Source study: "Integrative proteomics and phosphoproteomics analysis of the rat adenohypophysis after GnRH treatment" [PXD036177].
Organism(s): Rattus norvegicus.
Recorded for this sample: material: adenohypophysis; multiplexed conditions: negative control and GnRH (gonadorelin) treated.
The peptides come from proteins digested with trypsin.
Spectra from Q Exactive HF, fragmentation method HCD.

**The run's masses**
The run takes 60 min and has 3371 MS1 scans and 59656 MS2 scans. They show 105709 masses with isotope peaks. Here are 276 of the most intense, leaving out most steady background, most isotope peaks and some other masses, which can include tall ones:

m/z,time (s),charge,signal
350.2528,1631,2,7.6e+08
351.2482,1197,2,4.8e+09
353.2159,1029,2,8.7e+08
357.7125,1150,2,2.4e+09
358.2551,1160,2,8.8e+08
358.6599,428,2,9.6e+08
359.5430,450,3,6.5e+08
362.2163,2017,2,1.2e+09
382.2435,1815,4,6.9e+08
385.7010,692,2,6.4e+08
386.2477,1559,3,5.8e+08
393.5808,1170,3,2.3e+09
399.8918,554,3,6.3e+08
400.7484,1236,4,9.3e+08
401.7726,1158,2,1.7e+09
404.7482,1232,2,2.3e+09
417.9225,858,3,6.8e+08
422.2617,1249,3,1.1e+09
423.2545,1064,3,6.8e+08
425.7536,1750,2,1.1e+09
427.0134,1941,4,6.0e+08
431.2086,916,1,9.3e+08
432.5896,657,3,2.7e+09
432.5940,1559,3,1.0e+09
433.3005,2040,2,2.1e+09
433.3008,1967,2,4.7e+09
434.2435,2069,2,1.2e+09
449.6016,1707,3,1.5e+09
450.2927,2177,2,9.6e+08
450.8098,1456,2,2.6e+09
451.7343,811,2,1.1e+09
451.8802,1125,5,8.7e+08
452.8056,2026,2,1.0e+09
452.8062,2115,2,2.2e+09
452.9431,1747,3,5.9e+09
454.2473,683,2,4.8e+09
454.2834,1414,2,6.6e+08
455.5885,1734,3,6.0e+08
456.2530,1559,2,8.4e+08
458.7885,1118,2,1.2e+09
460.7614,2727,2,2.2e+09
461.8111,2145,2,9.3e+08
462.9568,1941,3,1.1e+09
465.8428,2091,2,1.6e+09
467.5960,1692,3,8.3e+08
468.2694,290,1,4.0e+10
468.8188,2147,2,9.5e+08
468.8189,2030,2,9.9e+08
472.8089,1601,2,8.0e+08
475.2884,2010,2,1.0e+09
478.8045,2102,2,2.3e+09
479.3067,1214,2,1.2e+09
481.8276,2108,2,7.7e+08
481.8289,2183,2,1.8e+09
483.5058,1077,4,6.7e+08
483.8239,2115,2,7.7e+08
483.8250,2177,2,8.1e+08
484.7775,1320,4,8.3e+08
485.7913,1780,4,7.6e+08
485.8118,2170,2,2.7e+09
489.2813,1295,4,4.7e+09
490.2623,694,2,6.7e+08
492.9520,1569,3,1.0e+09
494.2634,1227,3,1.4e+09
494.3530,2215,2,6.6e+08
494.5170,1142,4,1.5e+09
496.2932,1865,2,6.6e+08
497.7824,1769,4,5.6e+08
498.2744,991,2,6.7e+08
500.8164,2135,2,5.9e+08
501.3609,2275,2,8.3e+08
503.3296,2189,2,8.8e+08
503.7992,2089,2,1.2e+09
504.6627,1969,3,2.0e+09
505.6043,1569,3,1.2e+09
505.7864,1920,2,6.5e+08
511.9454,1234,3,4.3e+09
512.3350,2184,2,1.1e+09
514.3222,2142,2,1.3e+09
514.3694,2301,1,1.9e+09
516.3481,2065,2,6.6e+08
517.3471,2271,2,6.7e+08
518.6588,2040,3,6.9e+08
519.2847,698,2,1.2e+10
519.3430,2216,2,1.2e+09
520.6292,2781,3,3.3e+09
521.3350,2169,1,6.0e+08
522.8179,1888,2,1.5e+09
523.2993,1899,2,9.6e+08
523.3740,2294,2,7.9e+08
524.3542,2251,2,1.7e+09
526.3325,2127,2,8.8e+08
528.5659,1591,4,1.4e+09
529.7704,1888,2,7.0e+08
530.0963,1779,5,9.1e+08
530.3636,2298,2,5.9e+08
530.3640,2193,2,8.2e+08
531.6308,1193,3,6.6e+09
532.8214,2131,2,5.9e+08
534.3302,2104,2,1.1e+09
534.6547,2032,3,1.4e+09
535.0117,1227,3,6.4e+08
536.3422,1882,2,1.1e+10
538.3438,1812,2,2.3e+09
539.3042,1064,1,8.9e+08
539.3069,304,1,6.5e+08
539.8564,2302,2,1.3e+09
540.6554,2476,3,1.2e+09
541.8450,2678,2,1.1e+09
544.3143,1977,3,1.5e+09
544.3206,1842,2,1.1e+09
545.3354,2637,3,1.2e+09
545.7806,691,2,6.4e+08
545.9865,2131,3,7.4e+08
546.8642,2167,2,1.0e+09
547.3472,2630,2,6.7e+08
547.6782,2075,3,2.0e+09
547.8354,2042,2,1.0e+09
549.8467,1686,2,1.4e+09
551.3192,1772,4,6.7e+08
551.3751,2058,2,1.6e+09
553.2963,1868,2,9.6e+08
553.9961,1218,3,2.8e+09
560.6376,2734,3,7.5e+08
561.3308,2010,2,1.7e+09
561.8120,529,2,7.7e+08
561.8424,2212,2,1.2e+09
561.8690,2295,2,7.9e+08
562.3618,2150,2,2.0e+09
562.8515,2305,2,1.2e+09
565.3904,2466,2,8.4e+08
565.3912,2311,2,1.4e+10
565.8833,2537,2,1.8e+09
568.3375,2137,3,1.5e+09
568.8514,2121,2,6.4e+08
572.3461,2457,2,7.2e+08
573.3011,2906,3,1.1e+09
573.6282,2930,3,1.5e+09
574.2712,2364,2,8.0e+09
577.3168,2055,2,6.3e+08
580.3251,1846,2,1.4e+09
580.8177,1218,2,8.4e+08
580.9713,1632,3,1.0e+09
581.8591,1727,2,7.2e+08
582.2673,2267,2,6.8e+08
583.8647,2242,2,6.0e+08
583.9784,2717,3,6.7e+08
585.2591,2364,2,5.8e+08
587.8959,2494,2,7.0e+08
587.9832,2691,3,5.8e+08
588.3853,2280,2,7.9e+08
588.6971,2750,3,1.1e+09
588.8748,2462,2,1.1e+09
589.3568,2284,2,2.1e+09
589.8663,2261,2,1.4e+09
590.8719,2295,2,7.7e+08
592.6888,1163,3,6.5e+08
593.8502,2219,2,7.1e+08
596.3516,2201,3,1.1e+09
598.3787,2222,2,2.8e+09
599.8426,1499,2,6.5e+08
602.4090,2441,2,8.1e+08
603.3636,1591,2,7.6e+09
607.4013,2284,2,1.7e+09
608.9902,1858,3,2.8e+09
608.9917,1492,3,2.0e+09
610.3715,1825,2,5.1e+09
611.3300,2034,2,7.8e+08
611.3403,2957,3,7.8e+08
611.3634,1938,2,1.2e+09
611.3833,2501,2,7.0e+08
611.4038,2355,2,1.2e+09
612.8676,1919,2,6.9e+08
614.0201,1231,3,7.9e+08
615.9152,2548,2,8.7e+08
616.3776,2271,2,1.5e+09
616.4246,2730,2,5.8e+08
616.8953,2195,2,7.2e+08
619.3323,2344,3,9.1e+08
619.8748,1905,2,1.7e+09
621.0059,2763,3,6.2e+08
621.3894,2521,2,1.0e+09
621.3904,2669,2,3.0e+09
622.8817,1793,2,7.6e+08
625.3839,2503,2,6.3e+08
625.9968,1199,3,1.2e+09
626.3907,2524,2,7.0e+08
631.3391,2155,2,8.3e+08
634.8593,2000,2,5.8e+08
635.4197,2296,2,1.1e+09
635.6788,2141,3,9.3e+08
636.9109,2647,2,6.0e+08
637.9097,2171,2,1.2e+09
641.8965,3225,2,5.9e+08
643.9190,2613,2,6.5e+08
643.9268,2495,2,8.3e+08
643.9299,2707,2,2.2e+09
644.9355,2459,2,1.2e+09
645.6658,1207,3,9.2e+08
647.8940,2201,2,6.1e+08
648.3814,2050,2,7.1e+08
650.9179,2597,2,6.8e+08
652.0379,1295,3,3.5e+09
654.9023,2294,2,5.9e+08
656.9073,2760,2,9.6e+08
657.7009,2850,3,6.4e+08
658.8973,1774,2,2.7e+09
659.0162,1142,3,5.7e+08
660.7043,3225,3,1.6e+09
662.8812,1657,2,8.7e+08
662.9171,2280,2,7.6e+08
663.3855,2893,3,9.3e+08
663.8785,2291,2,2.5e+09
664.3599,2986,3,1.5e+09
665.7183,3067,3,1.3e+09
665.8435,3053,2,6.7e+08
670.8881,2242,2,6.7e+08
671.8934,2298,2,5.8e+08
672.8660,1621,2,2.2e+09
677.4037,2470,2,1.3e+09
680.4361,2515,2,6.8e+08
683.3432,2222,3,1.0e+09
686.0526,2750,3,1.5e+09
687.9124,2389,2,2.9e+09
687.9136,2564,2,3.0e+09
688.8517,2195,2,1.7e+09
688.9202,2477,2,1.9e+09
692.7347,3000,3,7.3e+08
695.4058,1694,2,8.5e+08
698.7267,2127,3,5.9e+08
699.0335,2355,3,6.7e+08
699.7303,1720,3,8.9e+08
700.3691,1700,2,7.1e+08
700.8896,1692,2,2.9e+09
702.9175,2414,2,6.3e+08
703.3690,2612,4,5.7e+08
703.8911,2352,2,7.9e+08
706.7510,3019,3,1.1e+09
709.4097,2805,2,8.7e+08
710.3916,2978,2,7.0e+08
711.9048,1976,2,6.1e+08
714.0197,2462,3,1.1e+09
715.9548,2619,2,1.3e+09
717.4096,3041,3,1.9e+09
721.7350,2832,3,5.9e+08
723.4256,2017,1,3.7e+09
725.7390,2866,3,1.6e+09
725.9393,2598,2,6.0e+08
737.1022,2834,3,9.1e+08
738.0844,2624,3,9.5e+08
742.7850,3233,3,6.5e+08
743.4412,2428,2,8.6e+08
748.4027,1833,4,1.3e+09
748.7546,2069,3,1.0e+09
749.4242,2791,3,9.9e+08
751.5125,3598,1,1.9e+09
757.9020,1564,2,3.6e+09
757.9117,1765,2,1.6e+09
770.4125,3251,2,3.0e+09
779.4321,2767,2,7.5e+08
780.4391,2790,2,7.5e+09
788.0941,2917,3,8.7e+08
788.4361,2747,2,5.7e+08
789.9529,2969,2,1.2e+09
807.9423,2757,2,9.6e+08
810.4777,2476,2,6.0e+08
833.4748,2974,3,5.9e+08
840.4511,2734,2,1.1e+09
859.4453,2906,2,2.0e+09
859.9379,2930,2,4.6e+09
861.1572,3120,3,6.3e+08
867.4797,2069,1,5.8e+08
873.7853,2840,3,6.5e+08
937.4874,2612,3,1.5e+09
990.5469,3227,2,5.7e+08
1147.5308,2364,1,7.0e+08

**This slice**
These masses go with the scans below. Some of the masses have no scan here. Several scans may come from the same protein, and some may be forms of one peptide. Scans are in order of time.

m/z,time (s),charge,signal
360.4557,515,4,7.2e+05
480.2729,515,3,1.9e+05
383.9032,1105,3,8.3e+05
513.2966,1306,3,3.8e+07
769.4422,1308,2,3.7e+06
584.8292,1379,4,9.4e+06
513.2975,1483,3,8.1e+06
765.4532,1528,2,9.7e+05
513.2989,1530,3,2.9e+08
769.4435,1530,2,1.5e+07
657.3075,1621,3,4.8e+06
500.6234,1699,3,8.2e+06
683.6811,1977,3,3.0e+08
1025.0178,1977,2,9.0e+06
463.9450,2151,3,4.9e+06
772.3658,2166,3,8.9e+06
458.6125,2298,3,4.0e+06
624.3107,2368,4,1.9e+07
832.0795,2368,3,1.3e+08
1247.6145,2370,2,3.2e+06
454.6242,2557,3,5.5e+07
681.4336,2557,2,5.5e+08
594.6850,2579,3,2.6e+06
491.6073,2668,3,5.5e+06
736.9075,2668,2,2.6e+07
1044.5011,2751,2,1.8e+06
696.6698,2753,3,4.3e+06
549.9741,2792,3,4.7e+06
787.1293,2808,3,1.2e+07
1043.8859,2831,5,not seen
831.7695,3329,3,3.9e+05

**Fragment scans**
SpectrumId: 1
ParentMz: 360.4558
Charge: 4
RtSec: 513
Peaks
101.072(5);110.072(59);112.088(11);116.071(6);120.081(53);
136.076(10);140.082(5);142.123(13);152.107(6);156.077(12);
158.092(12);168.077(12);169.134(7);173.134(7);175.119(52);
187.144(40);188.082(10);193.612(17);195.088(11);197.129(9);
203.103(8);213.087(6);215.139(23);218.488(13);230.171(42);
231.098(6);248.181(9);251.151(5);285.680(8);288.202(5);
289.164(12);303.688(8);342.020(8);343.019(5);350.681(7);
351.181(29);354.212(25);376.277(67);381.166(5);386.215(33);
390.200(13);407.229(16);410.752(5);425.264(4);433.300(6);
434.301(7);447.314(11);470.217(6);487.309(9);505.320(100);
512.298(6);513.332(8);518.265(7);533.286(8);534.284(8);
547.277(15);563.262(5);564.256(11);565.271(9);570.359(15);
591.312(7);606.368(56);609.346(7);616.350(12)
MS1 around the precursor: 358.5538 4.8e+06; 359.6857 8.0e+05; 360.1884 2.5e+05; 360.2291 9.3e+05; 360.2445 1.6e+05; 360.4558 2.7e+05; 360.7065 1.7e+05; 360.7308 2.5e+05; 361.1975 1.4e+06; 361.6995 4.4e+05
Leading candidate: [TMT6plex]-C[Carbamidomethyl]QTIHGHK[TMT6plex]
How sure: 99%
Peak labels: {"y1": 376.28, "y2": 513.33, "y3": 570.36, "y3 2+": 285.68, "y4 2+": 354.21, "y5 2+": 410.75, "b1": 390.20, "b2": 518.27, "a3": 591.31, "immonium Q": 101.07, "immonium H": 110.07, "cleaved tag": 230.17}

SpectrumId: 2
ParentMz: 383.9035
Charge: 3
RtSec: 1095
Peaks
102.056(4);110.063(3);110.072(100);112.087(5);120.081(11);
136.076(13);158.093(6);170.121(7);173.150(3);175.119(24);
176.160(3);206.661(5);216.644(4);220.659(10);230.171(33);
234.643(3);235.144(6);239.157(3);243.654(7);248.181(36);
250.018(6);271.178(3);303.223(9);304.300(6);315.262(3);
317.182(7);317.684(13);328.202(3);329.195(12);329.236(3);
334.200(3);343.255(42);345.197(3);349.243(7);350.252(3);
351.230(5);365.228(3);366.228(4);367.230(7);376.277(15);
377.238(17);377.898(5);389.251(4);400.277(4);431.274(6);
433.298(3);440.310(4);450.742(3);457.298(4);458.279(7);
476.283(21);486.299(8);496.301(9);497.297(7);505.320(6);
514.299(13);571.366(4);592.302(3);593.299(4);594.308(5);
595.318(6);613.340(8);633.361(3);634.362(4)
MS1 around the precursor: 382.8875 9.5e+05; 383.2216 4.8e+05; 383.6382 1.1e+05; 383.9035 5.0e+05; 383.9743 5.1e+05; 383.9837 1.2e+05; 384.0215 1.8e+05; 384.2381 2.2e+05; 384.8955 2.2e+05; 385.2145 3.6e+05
Leading candidate: [TMT6plex]-LPPHSTIR
How sure: 99%
Peak labels: {"y1": 175.12, "y3": 389.25, "y4": 476.28, "y5": 613.34, "b1": 343.26, "b2": 440.31, "y1-NH3": 158.09, "y2-NH3": 271.18, "a1": 315.26, "precursor-H2O 3+": 377.90, "immonium H": 110.07, "immonium R-NH3": 112.09, "cleaved tag": 230.17}

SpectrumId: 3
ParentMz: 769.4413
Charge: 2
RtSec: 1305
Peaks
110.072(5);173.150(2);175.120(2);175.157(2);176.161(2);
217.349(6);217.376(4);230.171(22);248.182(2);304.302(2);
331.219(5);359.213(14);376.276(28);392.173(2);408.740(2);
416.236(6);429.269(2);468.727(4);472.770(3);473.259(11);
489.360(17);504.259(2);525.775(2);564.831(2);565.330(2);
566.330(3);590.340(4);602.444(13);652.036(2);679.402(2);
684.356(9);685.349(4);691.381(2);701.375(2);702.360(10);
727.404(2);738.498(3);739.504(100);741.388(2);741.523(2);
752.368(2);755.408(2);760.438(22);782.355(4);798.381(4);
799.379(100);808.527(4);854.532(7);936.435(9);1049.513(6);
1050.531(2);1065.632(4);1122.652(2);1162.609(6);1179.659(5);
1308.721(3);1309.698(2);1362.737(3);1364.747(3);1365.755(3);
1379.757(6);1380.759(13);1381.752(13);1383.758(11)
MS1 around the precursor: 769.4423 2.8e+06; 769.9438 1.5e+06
Leading candidate: [TMT6plex]-EGGPNN[Deamidated]HLLK[TMT6plex]
How sure: 99%
Peak labels: {"y1": 376.28, "y2": 489.36, "y3": 602.44, "y4": 739.50, "y5": 854.53, "y7": 1065.63, "y8": 1122.65, "y9": 1179.66, "y9 2+": 590.34, "b1": 359.21, "b2": 416.24, "b3": 473.26, "b5": 684.36, "b6": 799.38, "b7": 936.44, "b7 2+": 468.73, "b8": 1049.51, "b9": 1162.61, "b6-NH3": 782.36, "a1": 331.22, "precursor-H2O 2+": 760.44, "immonium H": 110.07, "cleaved tag": 230.17}

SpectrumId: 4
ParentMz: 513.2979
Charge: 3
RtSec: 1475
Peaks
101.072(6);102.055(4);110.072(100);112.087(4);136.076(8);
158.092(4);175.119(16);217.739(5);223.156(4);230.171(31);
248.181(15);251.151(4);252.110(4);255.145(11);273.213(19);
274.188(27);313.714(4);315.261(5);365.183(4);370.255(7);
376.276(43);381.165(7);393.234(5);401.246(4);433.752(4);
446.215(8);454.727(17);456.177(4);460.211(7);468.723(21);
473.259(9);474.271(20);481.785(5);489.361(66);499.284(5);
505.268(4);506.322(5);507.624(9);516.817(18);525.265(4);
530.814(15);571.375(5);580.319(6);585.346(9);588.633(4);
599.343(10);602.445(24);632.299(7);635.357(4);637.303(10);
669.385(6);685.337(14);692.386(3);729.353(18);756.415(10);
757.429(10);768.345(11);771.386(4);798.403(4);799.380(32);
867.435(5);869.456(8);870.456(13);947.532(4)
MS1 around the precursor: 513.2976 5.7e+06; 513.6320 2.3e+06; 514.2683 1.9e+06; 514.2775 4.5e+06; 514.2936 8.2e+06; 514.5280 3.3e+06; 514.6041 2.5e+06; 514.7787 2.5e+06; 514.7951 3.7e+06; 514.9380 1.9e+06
Same neutral mass as scan 3, at another charge, but 3 min later. A modification may sit on another residue here, which would move the fragments between the two sites. The peaks in common include that scan's b3, b6, b7 2+, y1, y2 and y3.
Leading candidate: [TMT6plex]-EGGPN[Deamidated]NHLLK[TMT6plex]
How sure: 90%
Other contenders: [TMT6plex]-EGGPNN[Deamidated]HLLK[TMT6plex] 5%
The peaks do not settle the modification site.
Peak labels, taking the likeliest candidate: {"y1": 376.28, "y2": 489.36, "y3": 602.45, "y4 2+": 370.26, "b3": 473.26, "b5": 685.34, "b6": 799.38, "b7 2+": 468.72, "b8 2+": 525.27, "b7-NH3 2+": 460.21, "a6": 771.39, "precursor-NH3 3+": 507.62, "internal-HL-CO": 223.16, "internal-HL": 251.15, "internal-NH": 252.11, "immonium E": 102.06, "immonium H": 110.07, "cleaved tag": 230.17}

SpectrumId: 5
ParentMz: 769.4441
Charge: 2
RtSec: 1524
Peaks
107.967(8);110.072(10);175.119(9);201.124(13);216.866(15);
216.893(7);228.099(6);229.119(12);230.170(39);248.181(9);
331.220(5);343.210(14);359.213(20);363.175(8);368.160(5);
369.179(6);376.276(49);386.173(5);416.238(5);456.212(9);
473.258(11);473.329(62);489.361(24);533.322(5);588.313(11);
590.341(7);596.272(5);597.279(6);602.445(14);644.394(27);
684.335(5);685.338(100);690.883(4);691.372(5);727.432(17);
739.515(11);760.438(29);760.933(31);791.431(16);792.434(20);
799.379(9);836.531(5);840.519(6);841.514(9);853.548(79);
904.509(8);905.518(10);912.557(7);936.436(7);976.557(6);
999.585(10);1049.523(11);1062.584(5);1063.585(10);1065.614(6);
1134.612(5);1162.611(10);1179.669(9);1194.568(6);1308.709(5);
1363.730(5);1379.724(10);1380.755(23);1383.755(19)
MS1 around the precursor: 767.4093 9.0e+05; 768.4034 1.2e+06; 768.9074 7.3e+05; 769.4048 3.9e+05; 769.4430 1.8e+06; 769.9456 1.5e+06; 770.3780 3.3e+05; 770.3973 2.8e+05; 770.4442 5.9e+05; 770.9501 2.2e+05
The same neutral mass as scan 4, in a different charge state. Recurring here: that scan's b3, b5, b6, y1, y2 and y3.
Leading candidate: [TMT6plex]-EGGPN[Deamidated]NHLLK[TMT6plex]
How sure: 99%
Peak labels: {"y1": 376.28, "y2": 489.36, "y3": 602.45, "y4": 739.52, "y5": 853.55, "y7": 1065.61, "y7 2+": 533.32, "y9": 1179.67, "y9 2+": 590.34, "b1": 359.21, "b2": 416.24, "b3": 473.26, "b5": 685.34, "b6": 799.38, "b7": 936.44, "b8": 1049.52, "b9": 1162.61, "y5-NH3": 836.53, "a1": 331.22, "a9": 1134.61, "precursor-H2O 2+": 760.44, "precursor-NH3 2+": 760.93, "immonium H": 110.07, "cleaved tag": 230.17}

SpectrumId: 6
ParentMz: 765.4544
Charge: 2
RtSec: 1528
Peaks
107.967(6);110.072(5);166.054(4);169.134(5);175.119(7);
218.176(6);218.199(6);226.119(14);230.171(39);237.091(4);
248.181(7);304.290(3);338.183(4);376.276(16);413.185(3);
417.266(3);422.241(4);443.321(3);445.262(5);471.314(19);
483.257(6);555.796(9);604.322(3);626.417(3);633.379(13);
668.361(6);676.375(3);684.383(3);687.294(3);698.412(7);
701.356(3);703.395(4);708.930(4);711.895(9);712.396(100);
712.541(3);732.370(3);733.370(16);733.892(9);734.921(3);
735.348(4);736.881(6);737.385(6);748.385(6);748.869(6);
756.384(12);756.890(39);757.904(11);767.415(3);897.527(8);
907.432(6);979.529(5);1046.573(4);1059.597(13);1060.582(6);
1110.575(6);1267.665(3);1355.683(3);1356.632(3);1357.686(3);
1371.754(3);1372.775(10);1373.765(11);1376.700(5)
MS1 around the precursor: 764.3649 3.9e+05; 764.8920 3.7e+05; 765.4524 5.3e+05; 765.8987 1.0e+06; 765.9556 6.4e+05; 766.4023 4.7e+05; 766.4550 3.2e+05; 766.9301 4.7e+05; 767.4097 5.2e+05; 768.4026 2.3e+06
Leading candidate: [Acetyl]-AK[TMT6plex]PLTDQEK[TMT6plex]
How sure: 35%
Other contenders: anything else 65%
Peak labels: {"y1": 376.28, "y3": 633.38, "y7": 1059.60, "y8 2+": 708.93, "b2": 471.31, "b6": 897.53, "a2": 443.32, "cleaved tag": 230.17}

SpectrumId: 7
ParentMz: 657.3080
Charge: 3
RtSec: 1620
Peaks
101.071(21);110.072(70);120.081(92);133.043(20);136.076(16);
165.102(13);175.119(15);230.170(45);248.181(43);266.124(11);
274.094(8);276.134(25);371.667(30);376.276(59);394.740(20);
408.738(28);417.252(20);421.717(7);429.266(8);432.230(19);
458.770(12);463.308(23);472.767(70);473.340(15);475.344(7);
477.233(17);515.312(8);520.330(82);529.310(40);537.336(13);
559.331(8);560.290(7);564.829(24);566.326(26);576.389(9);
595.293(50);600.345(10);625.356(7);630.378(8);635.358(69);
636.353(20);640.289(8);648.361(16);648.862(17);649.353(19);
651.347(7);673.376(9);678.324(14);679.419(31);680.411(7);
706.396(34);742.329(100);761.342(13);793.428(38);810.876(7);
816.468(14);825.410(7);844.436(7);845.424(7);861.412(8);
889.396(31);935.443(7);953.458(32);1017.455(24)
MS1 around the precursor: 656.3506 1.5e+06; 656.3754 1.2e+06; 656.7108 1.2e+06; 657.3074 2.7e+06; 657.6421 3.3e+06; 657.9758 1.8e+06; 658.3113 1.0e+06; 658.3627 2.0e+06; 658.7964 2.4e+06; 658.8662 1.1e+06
Leading candidate: [TMT6plex]-SDYM[Oxidation]FQC[Carbamidomethyl]SADGSK[TMT6plex]
How sure: 99%
Peak labels: {"y1": 376.28, "y2": 463.31, "y3": 520.33, "y4": 635.36, "y5": 706.40, "y6": 793.43, "y7": 953.46, "y7 2+": 477.23, "b2": 432.23, "b3": 595.29, "b4": 742.33, "b5": 889.40, "b6": 1017.46, "y7-H2O": 935.44, "internal-FQ": 276.13, "immonium Q": 101.07, "immonium F": 120.08, "immonium C(cam)": 133.04, "immonium Y": 136.08, "cleaved tag": 230.17}

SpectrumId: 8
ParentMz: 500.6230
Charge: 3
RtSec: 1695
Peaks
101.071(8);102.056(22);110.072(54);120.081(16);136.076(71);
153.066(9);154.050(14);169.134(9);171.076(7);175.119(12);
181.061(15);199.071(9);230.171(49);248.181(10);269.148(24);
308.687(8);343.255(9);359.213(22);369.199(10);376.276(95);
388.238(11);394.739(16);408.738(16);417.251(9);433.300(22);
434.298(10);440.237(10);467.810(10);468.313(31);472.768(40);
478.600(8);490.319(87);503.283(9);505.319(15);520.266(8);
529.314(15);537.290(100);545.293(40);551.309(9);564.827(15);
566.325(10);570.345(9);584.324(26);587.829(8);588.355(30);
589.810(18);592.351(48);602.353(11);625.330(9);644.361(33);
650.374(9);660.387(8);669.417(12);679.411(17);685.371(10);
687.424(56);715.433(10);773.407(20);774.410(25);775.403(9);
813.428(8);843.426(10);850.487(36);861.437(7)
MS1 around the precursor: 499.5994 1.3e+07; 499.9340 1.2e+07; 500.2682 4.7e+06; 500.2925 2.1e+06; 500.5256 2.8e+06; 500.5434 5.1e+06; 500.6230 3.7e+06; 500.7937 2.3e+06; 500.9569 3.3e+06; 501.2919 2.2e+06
Leading candidate: [TMT6plex]-VTASVYIPAHGR
How sure: 99%
Peak labels: {"y1": 175.12, "y3": 369.20, "y4": 440.24, "y5": 537.29, "y5 2+": 269.15, "y6": 650.37, "b4": 588.36, "b5": 687.42, "b6": 850.49, "y5-NH3": 520.27, "b4-H2O": 570.35, "b5-H2O": 669.42, "immonium H": 110.07, "immonium Y": 136.08, "cleaved tag": 230.17}

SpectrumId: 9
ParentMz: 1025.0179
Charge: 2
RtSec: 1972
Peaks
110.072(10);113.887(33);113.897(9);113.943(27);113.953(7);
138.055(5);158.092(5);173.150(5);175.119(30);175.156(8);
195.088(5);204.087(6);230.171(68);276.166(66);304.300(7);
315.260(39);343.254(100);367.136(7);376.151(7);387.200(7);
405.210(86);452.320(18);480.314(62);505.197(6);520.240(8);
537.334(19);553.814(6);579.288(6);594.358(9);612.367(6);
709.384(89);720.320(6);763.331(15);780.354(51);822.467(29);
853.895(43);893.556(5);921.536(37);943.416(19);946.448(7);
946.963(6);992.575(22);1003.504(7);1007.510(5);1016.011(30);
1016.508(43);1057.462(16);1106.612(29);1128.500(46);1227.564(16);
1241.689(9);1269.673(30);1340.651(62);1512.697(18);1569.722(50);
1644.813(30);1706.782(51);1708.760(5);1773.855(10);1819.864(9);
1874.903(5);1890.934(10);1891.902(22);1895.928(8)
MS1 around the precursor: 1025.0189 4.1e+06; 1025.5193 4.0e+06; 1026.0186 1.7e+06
Leading candidate: [TMT6plex]-LHGGDLVANYPYDETR
How sure: 99%
Peak labels: {"y1": 175.12, "y2": 276.17, "y3": 405.21, "y4": 520.24, "y6": 780.35, "y7": 943.42, "y8": 1057.46, "y9": 1128.50, "y10": 1227.56, "y11": 1340.65, "y13": 1512.70, "y14": 1569.72, "y15": 1706.78, "y15 2+": 853.90, "b1": 343.25, "b2": 480.31, "b3": 537.33, "b4": 594.36, "b5": 709.38, "b6": 822.47, "b7": 921.54, "b8": 992.58, "b9": 1106.61, "b9 2+": 553.81, "b10": 1269.67, "b13": 1644.81, "b14": 1773.86, "b15": 1874.90, "y1-NH3": 158.09, "y3-H2O": 387.20, "y6-NH3": 763.33, "a1": 315.26, "a2": 452.32, "a10": 1241.69, "precursor-H2O 2+": 1016.01, "precursor-NH3 2+": 1016.51, "internal-HG": 195.09, "internal-HGGD": 367.14, "internal-PYD": 376.15, "immonium H": 110.07, "cleaved tag": 230.17}

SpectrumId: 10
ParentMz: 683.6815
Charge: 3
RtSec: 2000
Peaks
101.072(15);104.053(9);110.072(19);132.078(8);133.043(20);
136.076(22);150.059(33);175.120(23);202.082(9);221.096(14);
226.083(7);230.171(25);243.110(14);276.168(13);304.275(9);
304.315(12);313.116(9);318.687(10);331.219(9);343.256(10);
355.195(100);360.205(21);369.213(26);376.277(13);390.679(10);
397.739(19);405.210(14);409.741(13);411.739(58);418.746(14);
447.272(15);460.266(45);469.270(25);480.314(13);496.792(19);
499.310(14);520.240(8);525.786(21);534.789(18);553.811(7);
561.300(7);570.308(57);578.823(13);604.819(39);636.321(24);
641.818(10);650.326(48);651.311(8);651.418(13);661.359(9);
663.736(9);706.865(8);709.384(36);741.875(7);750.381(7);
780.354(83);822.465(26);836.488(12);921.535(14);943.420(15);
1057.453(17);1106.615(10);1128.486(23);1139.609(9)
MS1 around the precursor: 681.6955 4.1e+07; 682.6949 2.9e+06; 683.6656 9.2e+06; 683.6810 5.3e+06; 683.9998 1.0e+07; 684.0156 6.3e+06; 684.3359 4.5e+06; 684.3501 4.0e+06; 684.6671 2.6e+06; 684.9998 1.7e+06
Same neutral mass as scan 9, at another charge and at about the same time. Recurring here: scan 9's y1, y2, y3, y4, y6, y7, y8 and y9.
Leading candidate: [TMT6plex]-LHGGDLVANYPYDETR
How sure: 99%
Peak labels: {"y1": 175.12, "y2": 276.17, "y3": 405.21, "y4": 520.24, "y6": 780.35, "y6 2+": 390.68, "y7": 943.42, "y8": 1057.45, "y9": 1128.49, "b1": 343.26, "b2": 480.31, "b5": 709.38, "b5 2+": 355.20, "b6": 822.47, "b6 2+": 411.74, "b7": 921.54, "b8 2+": 496.79, "b9": 1106.62, "b9 2+": 553.81, "immonium H": 110.07, "immonium Y": 136.08, "cleaved tag": 230.17}

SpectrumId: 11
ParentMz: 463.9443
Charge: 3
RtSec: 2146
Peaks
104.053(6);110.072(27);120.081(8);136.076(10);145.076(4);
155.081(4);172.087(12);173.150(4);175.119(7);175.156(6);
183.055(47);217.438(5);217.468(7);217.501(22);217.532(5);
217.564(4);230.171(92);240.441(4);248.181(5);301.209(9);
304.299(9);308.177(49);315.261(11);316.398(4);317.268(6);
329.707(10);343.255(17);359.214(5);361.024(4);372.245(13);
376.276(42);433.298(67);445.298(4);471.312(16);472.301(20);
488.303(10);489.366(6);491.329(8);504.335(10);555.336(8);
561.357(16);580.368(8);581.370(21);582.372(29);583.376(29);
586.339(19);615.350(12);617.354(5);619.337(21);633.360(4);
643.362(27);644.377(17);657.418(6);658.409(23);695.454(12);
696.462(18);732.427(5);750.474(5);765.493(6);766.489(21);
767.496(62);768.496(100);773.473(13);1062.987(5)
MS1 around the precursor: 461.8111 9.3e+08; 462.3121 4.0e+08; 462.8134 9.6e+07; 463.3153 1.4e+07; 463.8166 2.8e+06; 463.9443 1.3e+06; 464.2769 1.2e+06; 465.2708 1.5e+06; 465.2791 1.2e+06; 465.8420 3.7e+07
Leading candidate: [TMT6plex]-ELM[Oxidation]IPGGAK[TMT6plex]
How sure: 90%
Peak labels: {"y1": 376.28, "y3": 504.34, "y4": 561.36, "y5": 658.41, "y5 2+": 329.71, "b1": 359.21, "b2": 472.30, "b3": 619.34, "b4": 732.43, "b3-CH4SO": 555.34, "immonium M": 104.05, "cleaved tag": 230.17}

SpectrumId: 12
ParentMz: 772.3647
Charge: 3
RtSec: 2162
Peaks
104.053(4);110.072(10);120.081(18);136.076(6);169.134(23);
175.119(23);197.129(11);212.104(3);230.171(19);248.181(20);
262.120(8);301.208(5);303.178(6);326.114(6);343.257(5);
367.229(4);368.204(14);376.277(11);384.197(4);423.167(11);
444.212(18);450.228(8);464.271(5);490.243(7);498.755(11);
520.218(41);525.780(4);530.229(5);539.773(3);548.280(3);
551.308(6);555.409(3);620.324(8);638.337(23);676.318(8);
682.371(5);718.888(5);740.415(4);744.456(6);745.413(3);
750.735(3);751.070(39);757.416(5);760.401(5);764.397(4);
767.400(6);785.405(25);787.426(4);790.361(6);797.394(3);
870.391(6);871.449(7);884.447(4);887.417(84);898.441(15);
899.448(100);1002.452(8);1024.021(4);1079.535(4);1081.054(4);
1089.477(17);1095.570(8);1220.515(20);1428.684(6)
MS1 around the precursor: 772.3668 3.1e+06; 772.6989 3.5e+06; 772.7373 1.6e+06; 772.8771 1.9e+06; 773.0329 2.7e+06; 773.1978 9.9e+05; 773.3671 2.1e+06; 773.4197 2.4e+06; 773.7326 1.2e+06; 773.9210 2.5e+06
Leading candidate: [TMT6plex]-AYSSFNPVMSDPNRPPC[Trioxidation]R
How sure: 90%
Peak labels: {"y1": 175.12, "y2": 326.11, "y3": 423.17, "y4": 520.22, "y5": 676.32, "y6": 790.36, "y7": 887.42, "y7 2+": 444.21, "y8": 1002.45, "y9": 1089.48, "y10": 1220.52, "b1": 301.21, "b2": 464.27, "b3": 551.31, "b4": 638.34, "b5": 785.41, "b6": 899.45, "b8": 1095.57, "b14 2+": 898.44, "y7-NH3": 870.39, "b4-H2O": 620.32, "b5-H2O": 767.40, "a6": 871.45, "internal-PV-CO": 169.13, "internal-PV": 197.13, "internal-NP": 212.10, "internal-FN": 262.12, "internal-PNR": 368.20, "internal-PVMSD": 530.23, "immonium M": 104.05, "immonium F": 120.08, "immonium Y": 136.08, "cleaved tag": 230.17}

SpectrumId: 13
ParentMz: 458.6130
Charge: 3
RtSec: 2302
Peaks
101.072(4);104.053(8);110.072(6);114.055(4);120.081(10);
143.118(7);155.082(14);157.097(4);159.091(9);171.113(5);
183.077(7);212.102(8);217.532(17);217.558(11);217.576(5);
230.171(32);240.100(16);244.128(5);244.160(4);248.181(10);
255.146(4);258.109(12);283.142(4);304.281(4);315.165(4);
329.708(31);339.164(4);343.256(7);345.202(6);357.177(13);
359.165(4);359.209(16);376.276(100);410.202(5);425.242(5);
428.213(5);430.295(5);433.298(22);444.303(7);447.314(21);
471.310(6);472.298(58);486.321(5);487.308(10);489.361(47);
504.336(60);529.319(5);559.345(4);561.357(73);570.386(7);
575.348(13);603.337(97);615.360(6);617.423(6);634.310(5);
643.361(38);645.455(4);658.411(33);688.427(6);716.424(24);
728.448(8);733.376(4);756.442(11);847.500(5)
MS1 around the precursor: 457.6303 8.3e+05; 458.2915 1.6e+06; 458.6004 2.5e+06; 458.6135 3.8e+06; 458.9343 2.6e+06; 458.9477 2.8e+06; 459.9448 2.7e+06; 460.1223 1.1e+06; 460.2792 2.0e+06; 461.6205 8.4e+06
Compared with scan 11, the neutral mass is about 15.99 Da lighter. Recurring here: scan 11's b2, y1, y3, y4, y5 and y5 2+. Moved by the same mass: that scan's b3 to 603.34, b4 to 716.42.
Leading candidate: [TMT6plex]-ELMIPGGAK[TMT6plex]
How sure: 99%
Peak labels: {"y1": 376.28, "y2": 447.31, "y3": 504.34, "y4": 561.36, "y5": 658.41, "y5 2+": 329.71, "b2": 472.30, "b3": 603.34, "b4": 716.42, "y3-H2O": 486.32, "y3-NH3": 487.31, "y3-NH3 2+": 244.16, "a2": 444.30, "a3": 575.35, "a4": 688.43, "internal-PG": 155.08, "internal-PGG": 212.10, "internal-PGGA": 283.14, "immonium M": 104.05, "cleaved tag": 230.17}

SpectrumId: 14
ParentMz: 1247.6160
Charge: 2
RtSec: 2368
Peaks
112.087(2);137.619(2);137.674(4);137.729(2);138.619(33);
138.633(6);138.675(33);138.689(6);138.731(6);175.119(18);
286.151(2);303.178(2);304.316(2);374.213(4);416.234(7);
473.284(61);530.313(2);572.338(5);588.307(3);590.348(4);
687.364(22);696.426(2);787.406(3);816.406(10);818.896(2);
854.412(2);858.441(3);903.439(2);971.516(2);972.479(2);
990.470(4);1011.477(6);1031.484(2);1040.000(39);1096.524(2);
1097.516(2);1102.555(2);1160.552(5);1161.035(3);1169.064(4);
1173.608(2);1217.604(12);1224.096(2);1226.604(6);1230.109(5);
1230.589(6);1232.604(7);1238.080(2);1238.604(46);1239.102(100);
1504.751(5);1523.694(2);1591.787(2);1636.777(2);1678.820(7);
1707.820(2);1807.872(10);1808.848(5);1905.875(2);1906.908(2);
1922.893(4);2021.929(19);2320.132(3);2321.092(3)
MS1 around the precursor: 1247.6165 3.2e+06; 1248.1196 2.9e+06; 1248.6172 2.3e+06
Leading candidate: [TMT6plex]-ADRDESSPYAAMLAAQDVAQR
How sure: 99%
Peak labels: {"y1": 175.12, "y2": 303.18, "y3": 374.21, "y4": 473.28, "y5": 588.31, "y7": 787.41, "y8": 858.44, "y9": 971.52, "y10": 1102.56, "y11": 1173.61, "y14": 1504.75, "y15": 1591.79, "y16": 1678.82, "y17": 1807.87, "y18": 1922.89, "y19 2+": 1040.00, "y20 2+": 1097.52, "b2": 416.23, "b3": 572.34, "b4": 687.36, "b5": 816.41, "b6": 903.44, "b7": 990.47, "b12": 1523.69, "b13": 1636.78, "b13 2+": 818.90, "b14": 1707.82, "b14 2+": 854.41, "b16": 1906.91, "b17": 2021.93, "b17 2+": 1011.48, "b19 2+": 1096.52, "b20": 2320.13, "b20 2+": 1160.55, "y2-NH3": 286.15, "y18-NH3": 1905.88, "y19-NH3 2+": 1031.48, "precursor-H2O 2+": 1238.60, "precursor-NH3 2+": 1239.10, "immonium R-NH3": 112.09}

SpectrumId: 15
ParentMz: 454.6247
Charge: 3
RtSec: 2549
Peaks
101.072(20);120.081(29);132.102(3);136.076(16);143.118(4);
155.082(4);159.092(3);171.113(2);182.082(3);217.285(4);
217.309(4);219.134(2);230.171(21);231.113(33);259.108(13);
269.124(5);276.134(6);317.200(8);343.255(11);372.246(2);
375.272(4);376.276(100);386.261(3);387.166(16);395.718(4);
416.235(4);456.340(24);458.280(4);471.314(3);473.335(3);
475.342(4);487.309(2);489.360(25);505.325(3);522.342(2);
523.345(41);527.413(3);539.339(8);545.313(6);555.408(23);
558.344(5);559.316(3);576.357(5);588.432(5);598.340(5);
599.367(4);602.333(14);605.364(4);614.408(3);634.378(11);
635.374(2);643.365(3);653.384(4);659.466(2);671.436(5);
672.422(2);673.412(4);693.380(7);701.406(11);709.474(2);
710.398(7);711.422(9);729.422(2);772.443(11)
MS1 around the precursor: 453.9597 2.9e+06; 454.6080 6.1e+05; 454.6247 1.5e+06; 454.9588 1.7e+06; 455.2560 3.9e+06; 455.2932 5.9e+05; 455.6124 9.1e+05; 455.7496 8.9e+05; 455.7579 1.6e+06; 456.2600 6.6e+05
Leading candidate: [TMT6plex]-LLVPGNYK[TMT6plex]
How sure: 99%
Peak labels: {"y1": 376.28, "y2": 539.34, "y3": 653.38, "y4": 710.40, "b1": 343.26, "b2": 456.34, "b3": 555.41, "b5": 709.47, "y3-H2O": 635.37, "y4-NH3": 693.38, "y5-NH3 2+": 395.72, "a3": 527.41, "internal-PGN": 269.12, "immonium Y": 136.08, "cleaved tag": 230.17}
Another precursor seems to contribute: [TMT6plex]-LSDGVAVLK[TMT6plex] (3+, m/z 453.96): y2 489.36, b3 545.31, y3 588.43, b4 602.33, y4 659.47, b5 701.41, b6 772.44

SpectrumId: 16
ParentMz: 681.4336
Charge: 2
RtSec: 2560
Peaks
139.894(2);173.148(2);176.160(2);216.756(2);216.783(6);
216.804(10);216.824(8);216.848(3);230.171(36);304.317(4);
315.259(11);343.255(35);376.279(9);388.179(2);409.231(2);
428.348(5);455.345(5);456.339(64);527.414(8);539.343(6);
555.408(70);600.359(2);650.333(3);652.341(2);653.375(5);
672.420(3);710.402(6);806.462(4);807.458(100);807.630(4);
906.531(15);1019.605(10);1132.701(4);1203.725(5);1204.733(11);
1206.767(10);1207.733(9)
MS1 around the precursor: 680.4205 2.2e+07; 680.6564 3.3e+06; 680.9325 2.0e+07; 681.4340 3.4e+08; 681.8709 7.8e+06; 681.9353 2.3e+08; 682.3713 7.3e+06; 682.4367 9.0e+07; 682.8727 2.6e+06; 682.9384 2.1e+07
Same neutral mass as scan 15, at another charge and at about the same time. Shared peaks include that scan's b1, b2, b3, y1, y2, y3 and y4.
Leading candidate: [TMT6plex]-LLVPGNYK[TMT6plex]
How sure: 99%
Peak labels: {"y1": 376.28, "y2": 539.34, "y3": 653.38, "y4": 710.40, "y5": 807.46, "y6": 906.53, "y7": 1019.61, "b1": 343.26, "b2": 456.34, "b3": 555.41, "a1": 315.26, "a2": 428.35, "a3": 527.41, "precursor-H2O 2+": 672.42, "cleaved tag": 230.17}

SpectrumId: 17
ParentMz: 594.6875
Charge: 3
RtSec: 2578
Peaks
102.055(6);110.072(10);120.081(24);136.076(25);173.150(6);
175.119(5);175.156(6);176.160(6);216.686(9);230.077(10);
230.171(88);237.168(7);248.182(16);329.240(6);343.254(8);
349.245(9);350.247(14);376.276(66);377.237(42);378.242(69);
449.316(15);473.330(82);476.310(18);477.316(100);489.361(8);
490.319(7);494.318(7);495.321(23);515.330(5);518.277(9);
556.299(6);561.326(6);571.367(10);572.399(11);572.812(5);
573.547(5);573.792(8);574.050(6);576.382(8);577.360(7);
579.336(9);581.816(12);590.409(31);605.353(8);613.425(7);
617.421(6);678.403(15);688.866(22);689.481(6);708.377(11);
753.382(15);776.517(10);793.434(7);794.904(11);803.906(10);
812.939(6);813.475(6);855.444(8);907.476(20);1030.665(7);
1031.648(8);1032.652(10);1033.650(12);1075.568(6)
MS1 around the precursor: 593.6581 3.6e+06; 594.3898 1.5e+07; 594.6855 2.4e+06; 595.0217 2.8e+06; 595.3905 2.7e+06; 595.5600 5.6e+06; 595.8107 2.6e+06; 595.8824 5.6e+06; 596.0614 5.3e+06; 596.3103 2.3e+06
Leading candidate: [TMT6plex]-VYSVN[Deamidated]NVSVITK[TMT6plex]
How sure: 90%
Other contenders: [TMT6plex]-VYSVNN[Deamidated]VSVITK[TMT6plex] 10%
The peaks do not settle the modification site.
Peak labels, taking the likeliest candidate: {"y1": 376.28, "y3": 590.41, "y4": 689.48, "y5": 776.52, "y7 2+": 495.32, "b1": 329.24, "b3": 579.34, "b4": 678.40, "b5": 793.43, "b6": 907.48, "y3-H2O": 572.40, "b3-H2O": 561.33, "b8-H2O": 1075.57, "immonium Y": 136.08, "cleaved tag": 230.17}

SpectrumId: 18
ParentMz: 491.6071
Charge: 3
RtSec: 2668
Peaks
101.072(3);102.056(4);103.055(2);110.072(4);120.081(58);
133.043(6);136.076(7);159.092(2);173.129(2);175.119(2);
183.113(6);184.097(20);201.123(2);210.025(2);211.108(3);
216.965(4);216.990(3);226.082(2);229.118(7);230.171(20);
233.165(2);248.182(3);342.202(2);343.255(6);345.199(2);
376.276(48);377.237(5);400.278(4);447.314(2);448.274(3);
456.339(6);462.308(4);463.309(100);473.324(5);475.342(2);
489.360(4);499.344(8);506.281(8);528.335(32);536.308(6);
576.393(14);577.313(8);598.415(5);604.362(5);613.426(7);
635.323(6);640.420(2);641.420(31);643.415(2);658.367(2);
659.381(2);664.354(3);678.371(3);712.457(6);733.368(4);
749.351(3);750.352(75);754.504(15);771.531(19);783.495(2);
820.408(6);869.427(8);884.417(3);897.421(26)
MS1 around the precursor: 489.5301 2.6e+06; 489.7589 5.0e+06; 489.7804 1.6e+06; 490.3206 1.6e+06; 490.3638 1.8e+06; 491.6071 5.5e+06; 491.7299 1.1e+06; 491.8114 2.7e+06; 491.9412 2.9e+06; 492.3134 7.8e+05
Leading candidate: [TMT6plex]-FEEDFISK[TMT6plex]
How sure: 99%
Peak labels: {"y1": 376.28, "y2": 463.31, "y3": 576.39, "b1": 377.24, "b2": 506.28, "b3": 635.32, "b4": 750.35, "b5": 897.42, "a5": 869.43, "internal-IS-CO": 173.13, "internal-IS-H2O": 183.11, "internal-IS": 201.12, "immonium E": 102.06, "immonium F": 120.08, "cleaved tag": 230.17}

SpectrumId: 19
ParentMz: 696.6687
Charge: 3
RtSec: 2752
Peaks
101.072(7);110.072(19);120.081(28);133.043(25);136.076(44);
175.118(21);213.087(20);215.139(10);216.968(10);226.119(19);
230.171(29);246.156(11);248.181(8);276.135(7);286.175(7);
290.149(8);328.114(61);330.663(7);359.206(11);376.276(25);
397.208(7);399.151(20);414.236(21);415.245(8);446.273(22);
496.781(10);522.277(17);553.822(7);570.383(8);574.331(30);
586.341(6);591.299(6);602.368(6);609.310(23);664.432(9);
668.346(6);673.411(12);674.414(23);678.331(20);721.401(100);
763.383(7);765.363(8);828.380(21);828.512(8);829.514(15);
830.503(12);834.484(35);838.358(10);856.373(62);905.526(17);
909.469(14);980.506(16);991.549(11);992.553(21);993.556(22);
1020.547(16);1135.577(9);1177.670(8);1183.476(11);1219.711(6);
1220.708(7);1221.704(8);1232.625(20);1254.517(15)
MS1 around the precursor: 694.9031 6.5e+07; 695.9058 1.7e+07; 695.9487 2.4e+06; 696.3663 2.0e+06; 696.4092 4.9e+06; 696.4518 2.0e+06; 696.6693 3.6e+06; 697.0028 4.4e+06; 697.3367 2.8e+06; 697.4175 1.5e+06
Leading candidate: [TMT6plex]-EYSSC[Carbamidomethyl]PDDAIFQSLAR
How sure: 99%
Peak labels: {"y1": 175.12, "y2": 246.16, "y4": 446.27, "y5": 574.33, "y6": 721.40, "y7": 834.48, "y8": 905.53, "y9": 1020.55, "y10": 1135.58, "y11": 1232.63, "b2": 522.28, "b3": 609.31, "b5": 856.37, "b8": 1183.48, "b9": 1254.52, "b3-H2O": 591.30, "b4-H2O": 678.33, "b5-H2O": 838.36, "a5": 828.38, "internal-PD": 213.09, "internal-FQ": 276.14, "internal-PDD": 328.11, "internal-PDDA": 399.15, "immonium Q": 101.07, "immonium F": 120.08, "immonium C(cam)": 133.04, "immonium Y": 136.08, "cleaved tag": 230.17}

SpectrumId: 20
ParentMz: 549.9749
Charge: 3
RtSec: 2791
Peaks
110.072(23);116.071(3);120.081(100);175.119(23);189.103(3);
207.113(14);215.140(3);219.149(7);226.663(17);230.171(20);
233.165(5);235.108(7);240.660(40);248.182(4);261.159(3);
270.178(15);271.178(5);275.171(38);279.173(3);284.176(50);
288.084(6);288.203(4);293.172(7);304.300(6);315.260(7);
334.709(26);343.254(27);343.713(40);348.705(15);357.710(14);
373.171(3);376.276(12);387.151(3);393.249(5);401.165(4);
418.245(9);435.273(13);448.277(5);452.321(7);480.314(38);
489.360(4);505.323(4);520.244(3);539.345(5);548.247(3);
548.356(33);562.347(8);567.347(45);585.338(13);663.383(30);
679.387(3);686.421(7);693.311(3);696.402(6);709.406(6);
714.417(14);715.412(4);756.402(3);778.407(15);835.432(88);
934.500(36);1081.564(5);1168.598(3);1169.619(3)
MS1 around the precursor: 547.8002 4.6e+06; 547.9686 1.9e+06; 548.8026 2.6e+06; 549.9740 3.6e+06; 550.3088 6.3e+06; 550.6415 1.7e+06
Leading candidate: [TMT6plex]-LHSFVGDDIFLR
How sure: 99%
Peak labels: {"y1": 175.12, "y2": 288.20, "y3": 435.27, "y4": 548.36, "y5": 663.38, "y6": 778.41, "y7": 835.43, "y8": 934.50, "y9": 1081.56, "y10": 1168.60, "b1": 343.25, "b2": 480.31, "b2 2+": 240.66, "b3": 567.35, "b3 2+": 284.18, "b4": 714.42, "b4 2+": 357.71, "y2-NH3": 271.18, "y3-NH3": 418.25, "b3-H2O 2+": 275.17, "b4-H2O": 696.40, "b4-H2O 2+": 348.71, "a1": 315.26, "a2": 452.32, "a3": 539.35, "a4": 686.42, "internal-SF-CO": 207.11, "internal-IF-CO": 233.17, "internal-SF": 235.11, "internal-IF": 261.16, "internal-GDD": 288.08, "internal-VGDD": 387.15, "internal-GDDI": 401.17, "immonium H": 110.07, "immonium F": 120.08, "cleaved tag": 230.17}

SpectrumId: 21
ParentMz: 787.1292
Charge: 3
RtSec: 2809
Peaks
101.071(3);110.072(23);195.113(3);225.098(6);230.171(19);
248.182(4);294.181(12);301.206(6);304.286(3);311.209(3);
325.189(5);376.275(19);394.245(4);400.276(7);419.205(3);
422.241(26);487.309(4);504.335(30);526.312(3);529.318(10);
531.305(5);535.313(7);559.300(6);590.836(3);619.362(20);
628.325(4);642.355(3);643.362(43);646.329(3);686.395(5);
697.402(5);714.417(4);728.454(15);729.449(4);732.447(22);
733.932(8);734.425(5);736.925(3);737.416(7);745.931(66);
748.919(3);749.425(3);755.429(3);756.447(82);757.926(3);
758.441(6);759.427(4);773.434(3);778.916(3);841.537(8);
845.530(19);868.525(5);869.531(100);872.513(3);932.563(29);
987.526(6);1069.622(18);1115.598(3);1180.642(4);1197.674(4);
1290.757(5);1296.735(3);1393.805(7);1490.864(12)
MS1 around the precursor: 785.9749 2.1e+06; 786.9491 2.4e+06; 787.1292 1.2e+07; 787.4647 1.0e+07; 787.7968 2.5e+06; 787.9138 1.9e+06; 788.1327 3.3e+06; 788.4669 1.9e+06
Leading candidate: [TMT6plex]-AVENLIPPVQHSLLDQK[TMT6plex]
How sure: 99%
Peak labels: {"y1": 376.28, "y2": 504.34, "y3": 619.36, "y4": 732.45, "y5": 845.53, "y6": 932.56, "y7": 1069.62, "y7 2+": 535.31, "y8": 1197.67, "y9": 1296.74, "y10": 1393.81, "y10 2+": 697.40, "y11": 1490.86, "y11 2+": 745.93, "b1": 301.21, "b2": 400.28, "b3": 529.32, "b4": 643.36, "b5": 756.45, "b6": 869.53, "b10": 1290.76, "b11 2+": 714.42, "b12 2+": 757.93, "y2-NH3": 487.31, "y7-H2O 2+": 526.31, "y8-NH3": 1180.64, "y8-NH3 2+": 590.84, "y11-H2O 2+": 736.93, "y11-NH3 2+": 737.42, "b12-H2O 2+": 748.92, "b12-NH3 2+": 749.43, "a5": 728.45, "a6": 841.54, "internal-PP": 195.11, "internal-HS": 225.10, "internal-PPV": 294.18, "internal-PVQ": 325.19, "internal-PPVQ": 422.24, "internal-PPVQH": 559.30, "internal-PPVQHS": 646.33, "immonium Q": 101.07, "immonium H": 110.07, "cleaved tag": 230.17}

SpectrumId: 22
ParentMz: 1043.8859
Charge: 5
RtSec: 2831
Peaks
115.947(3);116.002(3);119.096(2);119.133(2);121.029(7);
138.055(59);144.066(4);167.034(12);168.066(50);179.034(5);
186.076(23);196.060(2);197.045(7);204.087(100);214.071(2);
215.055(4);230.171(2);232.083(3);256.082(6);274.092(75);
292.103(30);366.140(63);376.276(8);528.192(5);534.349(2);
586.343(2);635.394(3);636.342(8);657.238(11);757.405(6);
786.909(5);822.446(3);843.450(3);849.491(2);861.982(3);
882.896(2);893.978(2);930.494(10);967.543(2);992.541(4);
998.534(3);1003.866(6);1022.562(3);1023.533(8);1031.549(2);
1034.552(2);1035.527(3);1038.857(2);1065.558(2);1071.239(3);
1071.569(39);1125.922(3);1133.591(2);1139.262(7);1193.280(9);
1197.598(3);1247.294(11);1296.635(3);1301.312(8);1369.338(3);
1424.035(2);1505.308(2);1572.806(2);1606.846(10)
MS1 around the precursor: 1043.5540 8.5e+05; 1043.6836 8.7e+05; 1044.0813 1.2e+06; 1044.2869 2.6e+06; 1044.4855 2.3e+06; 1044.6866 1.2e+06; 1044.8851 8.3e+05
Leading candidate: [TMT6plex]-DLQGNPIAN[Glycan:HexNAc4Hex5NeuAc2]ATISVDGIDHDVTSAK[TMT6plex] via the M+1 peak
How sure: 90%
Peak labels: {"y1": 376.28, "y3": 534.35, "y4": 635.39, "y6": 849.49, "y10 2+": 636.34, "y13": 1572.81, "y13 2+": 786.91, "y14 2+": 843.45, "y15 2+": 893.98, "b3": 586.34, "b5": 757.41, "b7": 967.54, "oxonium HexNAc fragment": 138.06, "oxonium HexNAc fragment": 144.07, "oxonium HexNAc-2H2O": 168.07, "oxonium HexNAc-H2O": 186.08, "oxonium HexNAc": 204.09, "oxonium NeuAc-H2O": 274.09, "oxonium NeuAc": 292.10, "oxonium HexHexNAc": 366.14, "oxonium Hex2HexNAc": 528.19, "oxonium HexHexNAcNeuAc": 657.24, "Y0 3+": 1003.87, "Y1 3+": 1071.57, "Y2 3+": 1139.26, "Y3 3+": 1193.28, "Y4 3+": 1247.29, "Y5 3+": 1301.31, "Y0 2+": 1505.31, "cleaved tag": 230.17}

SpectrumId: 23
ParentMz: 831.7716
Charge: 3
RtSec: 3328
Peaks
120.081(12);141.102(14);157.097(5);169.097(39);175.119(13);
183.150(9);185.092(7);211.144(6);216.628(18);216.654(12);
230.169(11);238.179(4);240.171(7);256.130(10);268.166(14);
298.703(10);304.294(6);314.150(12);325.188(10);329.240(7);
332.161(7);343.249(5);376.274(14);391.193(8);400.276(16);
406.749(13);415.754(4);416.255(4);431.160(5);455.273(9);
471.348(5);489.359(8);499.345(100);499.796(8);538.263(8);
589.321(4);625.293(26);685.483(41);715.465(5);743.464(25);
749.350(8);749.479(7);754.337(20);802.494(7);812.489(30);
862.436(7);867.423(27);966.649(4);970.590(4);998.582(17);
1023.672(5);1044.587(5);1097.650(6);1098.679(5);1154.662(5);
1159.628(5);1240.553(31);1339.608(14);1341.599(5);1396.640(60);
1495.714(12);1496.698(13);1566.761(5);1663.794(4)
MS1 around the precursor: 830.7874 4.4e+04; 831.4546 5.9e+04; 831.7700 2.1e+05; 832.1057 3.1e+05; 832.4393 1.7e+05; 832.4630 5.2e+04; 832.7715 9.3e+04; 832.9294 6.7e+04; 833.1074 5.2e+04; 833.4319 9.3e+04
Leading candidate: [TMT6plex]-VAVPFSPAVGVD[Dehydrated]FELESFSER
How sure: 50%
Other contenders: [TMT6plex]-VAVPFSPAVGVDFE[Dehydrated]LESFSER 40%
The peaks do not settle the modification site.
Peak labels, taking the likeliest candidate: {"y1": 175.12, "y3": 391.19, "y4": 538.26, "y5": 625.29, "y6": 754.34, "y7": 867.42, "y10": 1240.55, "y11": 1339.61, "y12": 1396.64, "y13": 1495.71, "y14": 1566.76, "y15": 1663.79, "b1": 329.24, "b2": 400.28, "b3": 499.35, "b5": 743.46, "b8": 998.58, "b9": 1097.65, "b10": 1154.66, "b6-H2O": 812.49, "a3": 471.35, "a8": 970.59, "internal-PA-CO": 141.10, "internal-VG": 157.10, "internal-PA": 169.10, "internal-SP": 185.09, "internal-SPA": 256.13, "internal-AVP": 268.17, "internal-PFS-H2O": 314.15, "internal-PAVG": 325.19, "internal-PFS": 332.16, "immonium F": 120.08, "cleaved tag": 230.17}

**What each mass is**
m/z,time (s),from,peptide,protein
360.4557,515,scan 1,[TMT6plex]-C[Carbamidomethyl]QTIHGHK[TMT6plex],Wdr7
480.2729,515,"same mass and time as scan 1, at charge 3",[TMT6plex]-C[Carbamidomethyl]QTIHGHK[TMT6plex],Wdr7
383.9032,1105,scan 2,[TMT6plex]-LPPHSTIR,Wdr7
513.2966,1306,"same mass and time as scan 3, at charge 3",[TMT6plex]-EGGPNN[Deamidated]HLLK[TMT6plex],Cpe
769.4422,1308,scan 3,[TMT6plex]-EGGPNN[Deamidated]HLLK[TMT6plex],Cpe
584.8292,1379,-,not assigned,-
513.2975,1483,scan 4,[TMT6plex]-EGGPN[Deamidated]NHLLK[TMT6plex] (site uncertain),Cpe
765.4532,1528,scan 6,[Acetyl]-AK[TMT6plex]PLTDQEK[TMT6plex] (only a guess),"Pygl, if the peptide is right"
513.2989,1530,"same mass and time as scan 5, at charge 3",[TMT6plex]-EGGPN[Deamidated]NHLLK[TMT6plex],Cpe
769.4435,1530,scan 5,[TMT6plex]-EGGPN[Deamidated]NHLLK[TMT6plex],Cpe
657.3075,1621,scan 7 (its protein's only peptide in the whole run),[TMT6plex]-SDYM[Oxidation]FQC[Carbamidomethyl]SADGSK[TMT6plex],Gss (rests on one peptide)
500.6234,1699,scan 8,[TMT6plex]-VTASVYIPAHGR,Wdr7
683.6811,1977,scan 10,[TMT6plex]-LHGGDLVANYPYDETR,Cpe
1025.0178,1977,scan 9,[TMT6plex]-LHGGDLVANYPYDETR,Cpe
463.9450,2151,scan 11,[TMT6plex]-ELM[Oxidation]IPGGAK[TMT6plex],Dpysl5
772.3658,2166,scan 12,[TMT6plex]-AYSSFNPVMSDPNRPPC[Trioxidation]R,Cpe
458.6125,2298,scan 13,[TMT6plex]-ELMIPGGAK[TMT6plex],Dpysl5
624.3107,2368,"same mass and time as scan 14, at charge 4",[TMT6plex]-ADRDESSPYAAMLAAQDVAQR,Rps14
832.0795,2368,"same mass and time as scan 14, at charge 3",[TMT6plex]-ADRDESSPYAAMLAAQDVAQR,Rps14
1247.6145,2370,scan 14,[TMT6plex]-ADRDESSPYAAMLAAQDVAQR,Rps14
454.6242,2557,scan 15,[TMT6plex]-LLVPGNYK[TMT6plex],Cpe
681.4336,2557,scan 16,[TMT6plex]-LLVPGNYK[TMT6plex],Cpe
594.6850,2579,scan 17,[TMT6plex]-VYSVN[Deamidated]NVSVITK[TMT6plex] (site uncertain),Ankrd13a
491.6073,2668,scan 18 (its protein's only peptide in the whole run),[TMT6plex]-FEEDFISK[TMT6plex],Snx18 (rests on one peptide)
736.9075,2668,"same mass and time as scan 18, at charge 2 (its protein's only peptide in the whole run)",[TMT6plex]-FEEDFISK[TMT6plex],Snx18 (rests on one peptide)
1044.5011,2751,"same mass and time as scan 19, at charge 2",[TMT6plex]-EYSSC[Carbamidomethyl]PDDAIFQSLAR,Cpe
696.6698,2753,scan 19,[TMT6plex]-EYSSC[Carbamidomethyl]PDDAIFQSLAR,Cpe
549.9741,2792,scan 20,[TMT6plex]-LHSFVGDDIFLR,Pygl
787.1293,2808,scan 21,[TMT6plex]-AVENLIPPVQHSLLDQK[TMT6plex],Wdr7
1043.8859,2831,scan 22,[TMT6plex]-DLQGNPIAN[Glycan:HexNAc4Hex5NeuAc2]ATISVDGIDHDVTSAK[TMT6plex] via the M+1 peak,Cpe
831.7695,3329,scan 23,[TMT6plex]-VAVPFSPAVGVD[Dehydrated]FELESFSER (site uncertain),Cpe

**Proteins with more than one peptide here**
- Scans 1, 2, 8 and 21: 4 peptides of WD repeat-containing protein 7 (Wdr7, Q9ERH3). These scans cover residues 303-319, 409-420, 1189-1196 and 1385-1392 of its 1488 residues.
- Scans 3, 4, 5, 9, 10, 12, 15, 16, 19, 22 and 23: 7 peptides of Carboxypeptidase E (Cpe, P15087). These scans cover residues 204-213, 247-262, 268-301, 382-406, 413-420 and 435-455 of its 476 residues.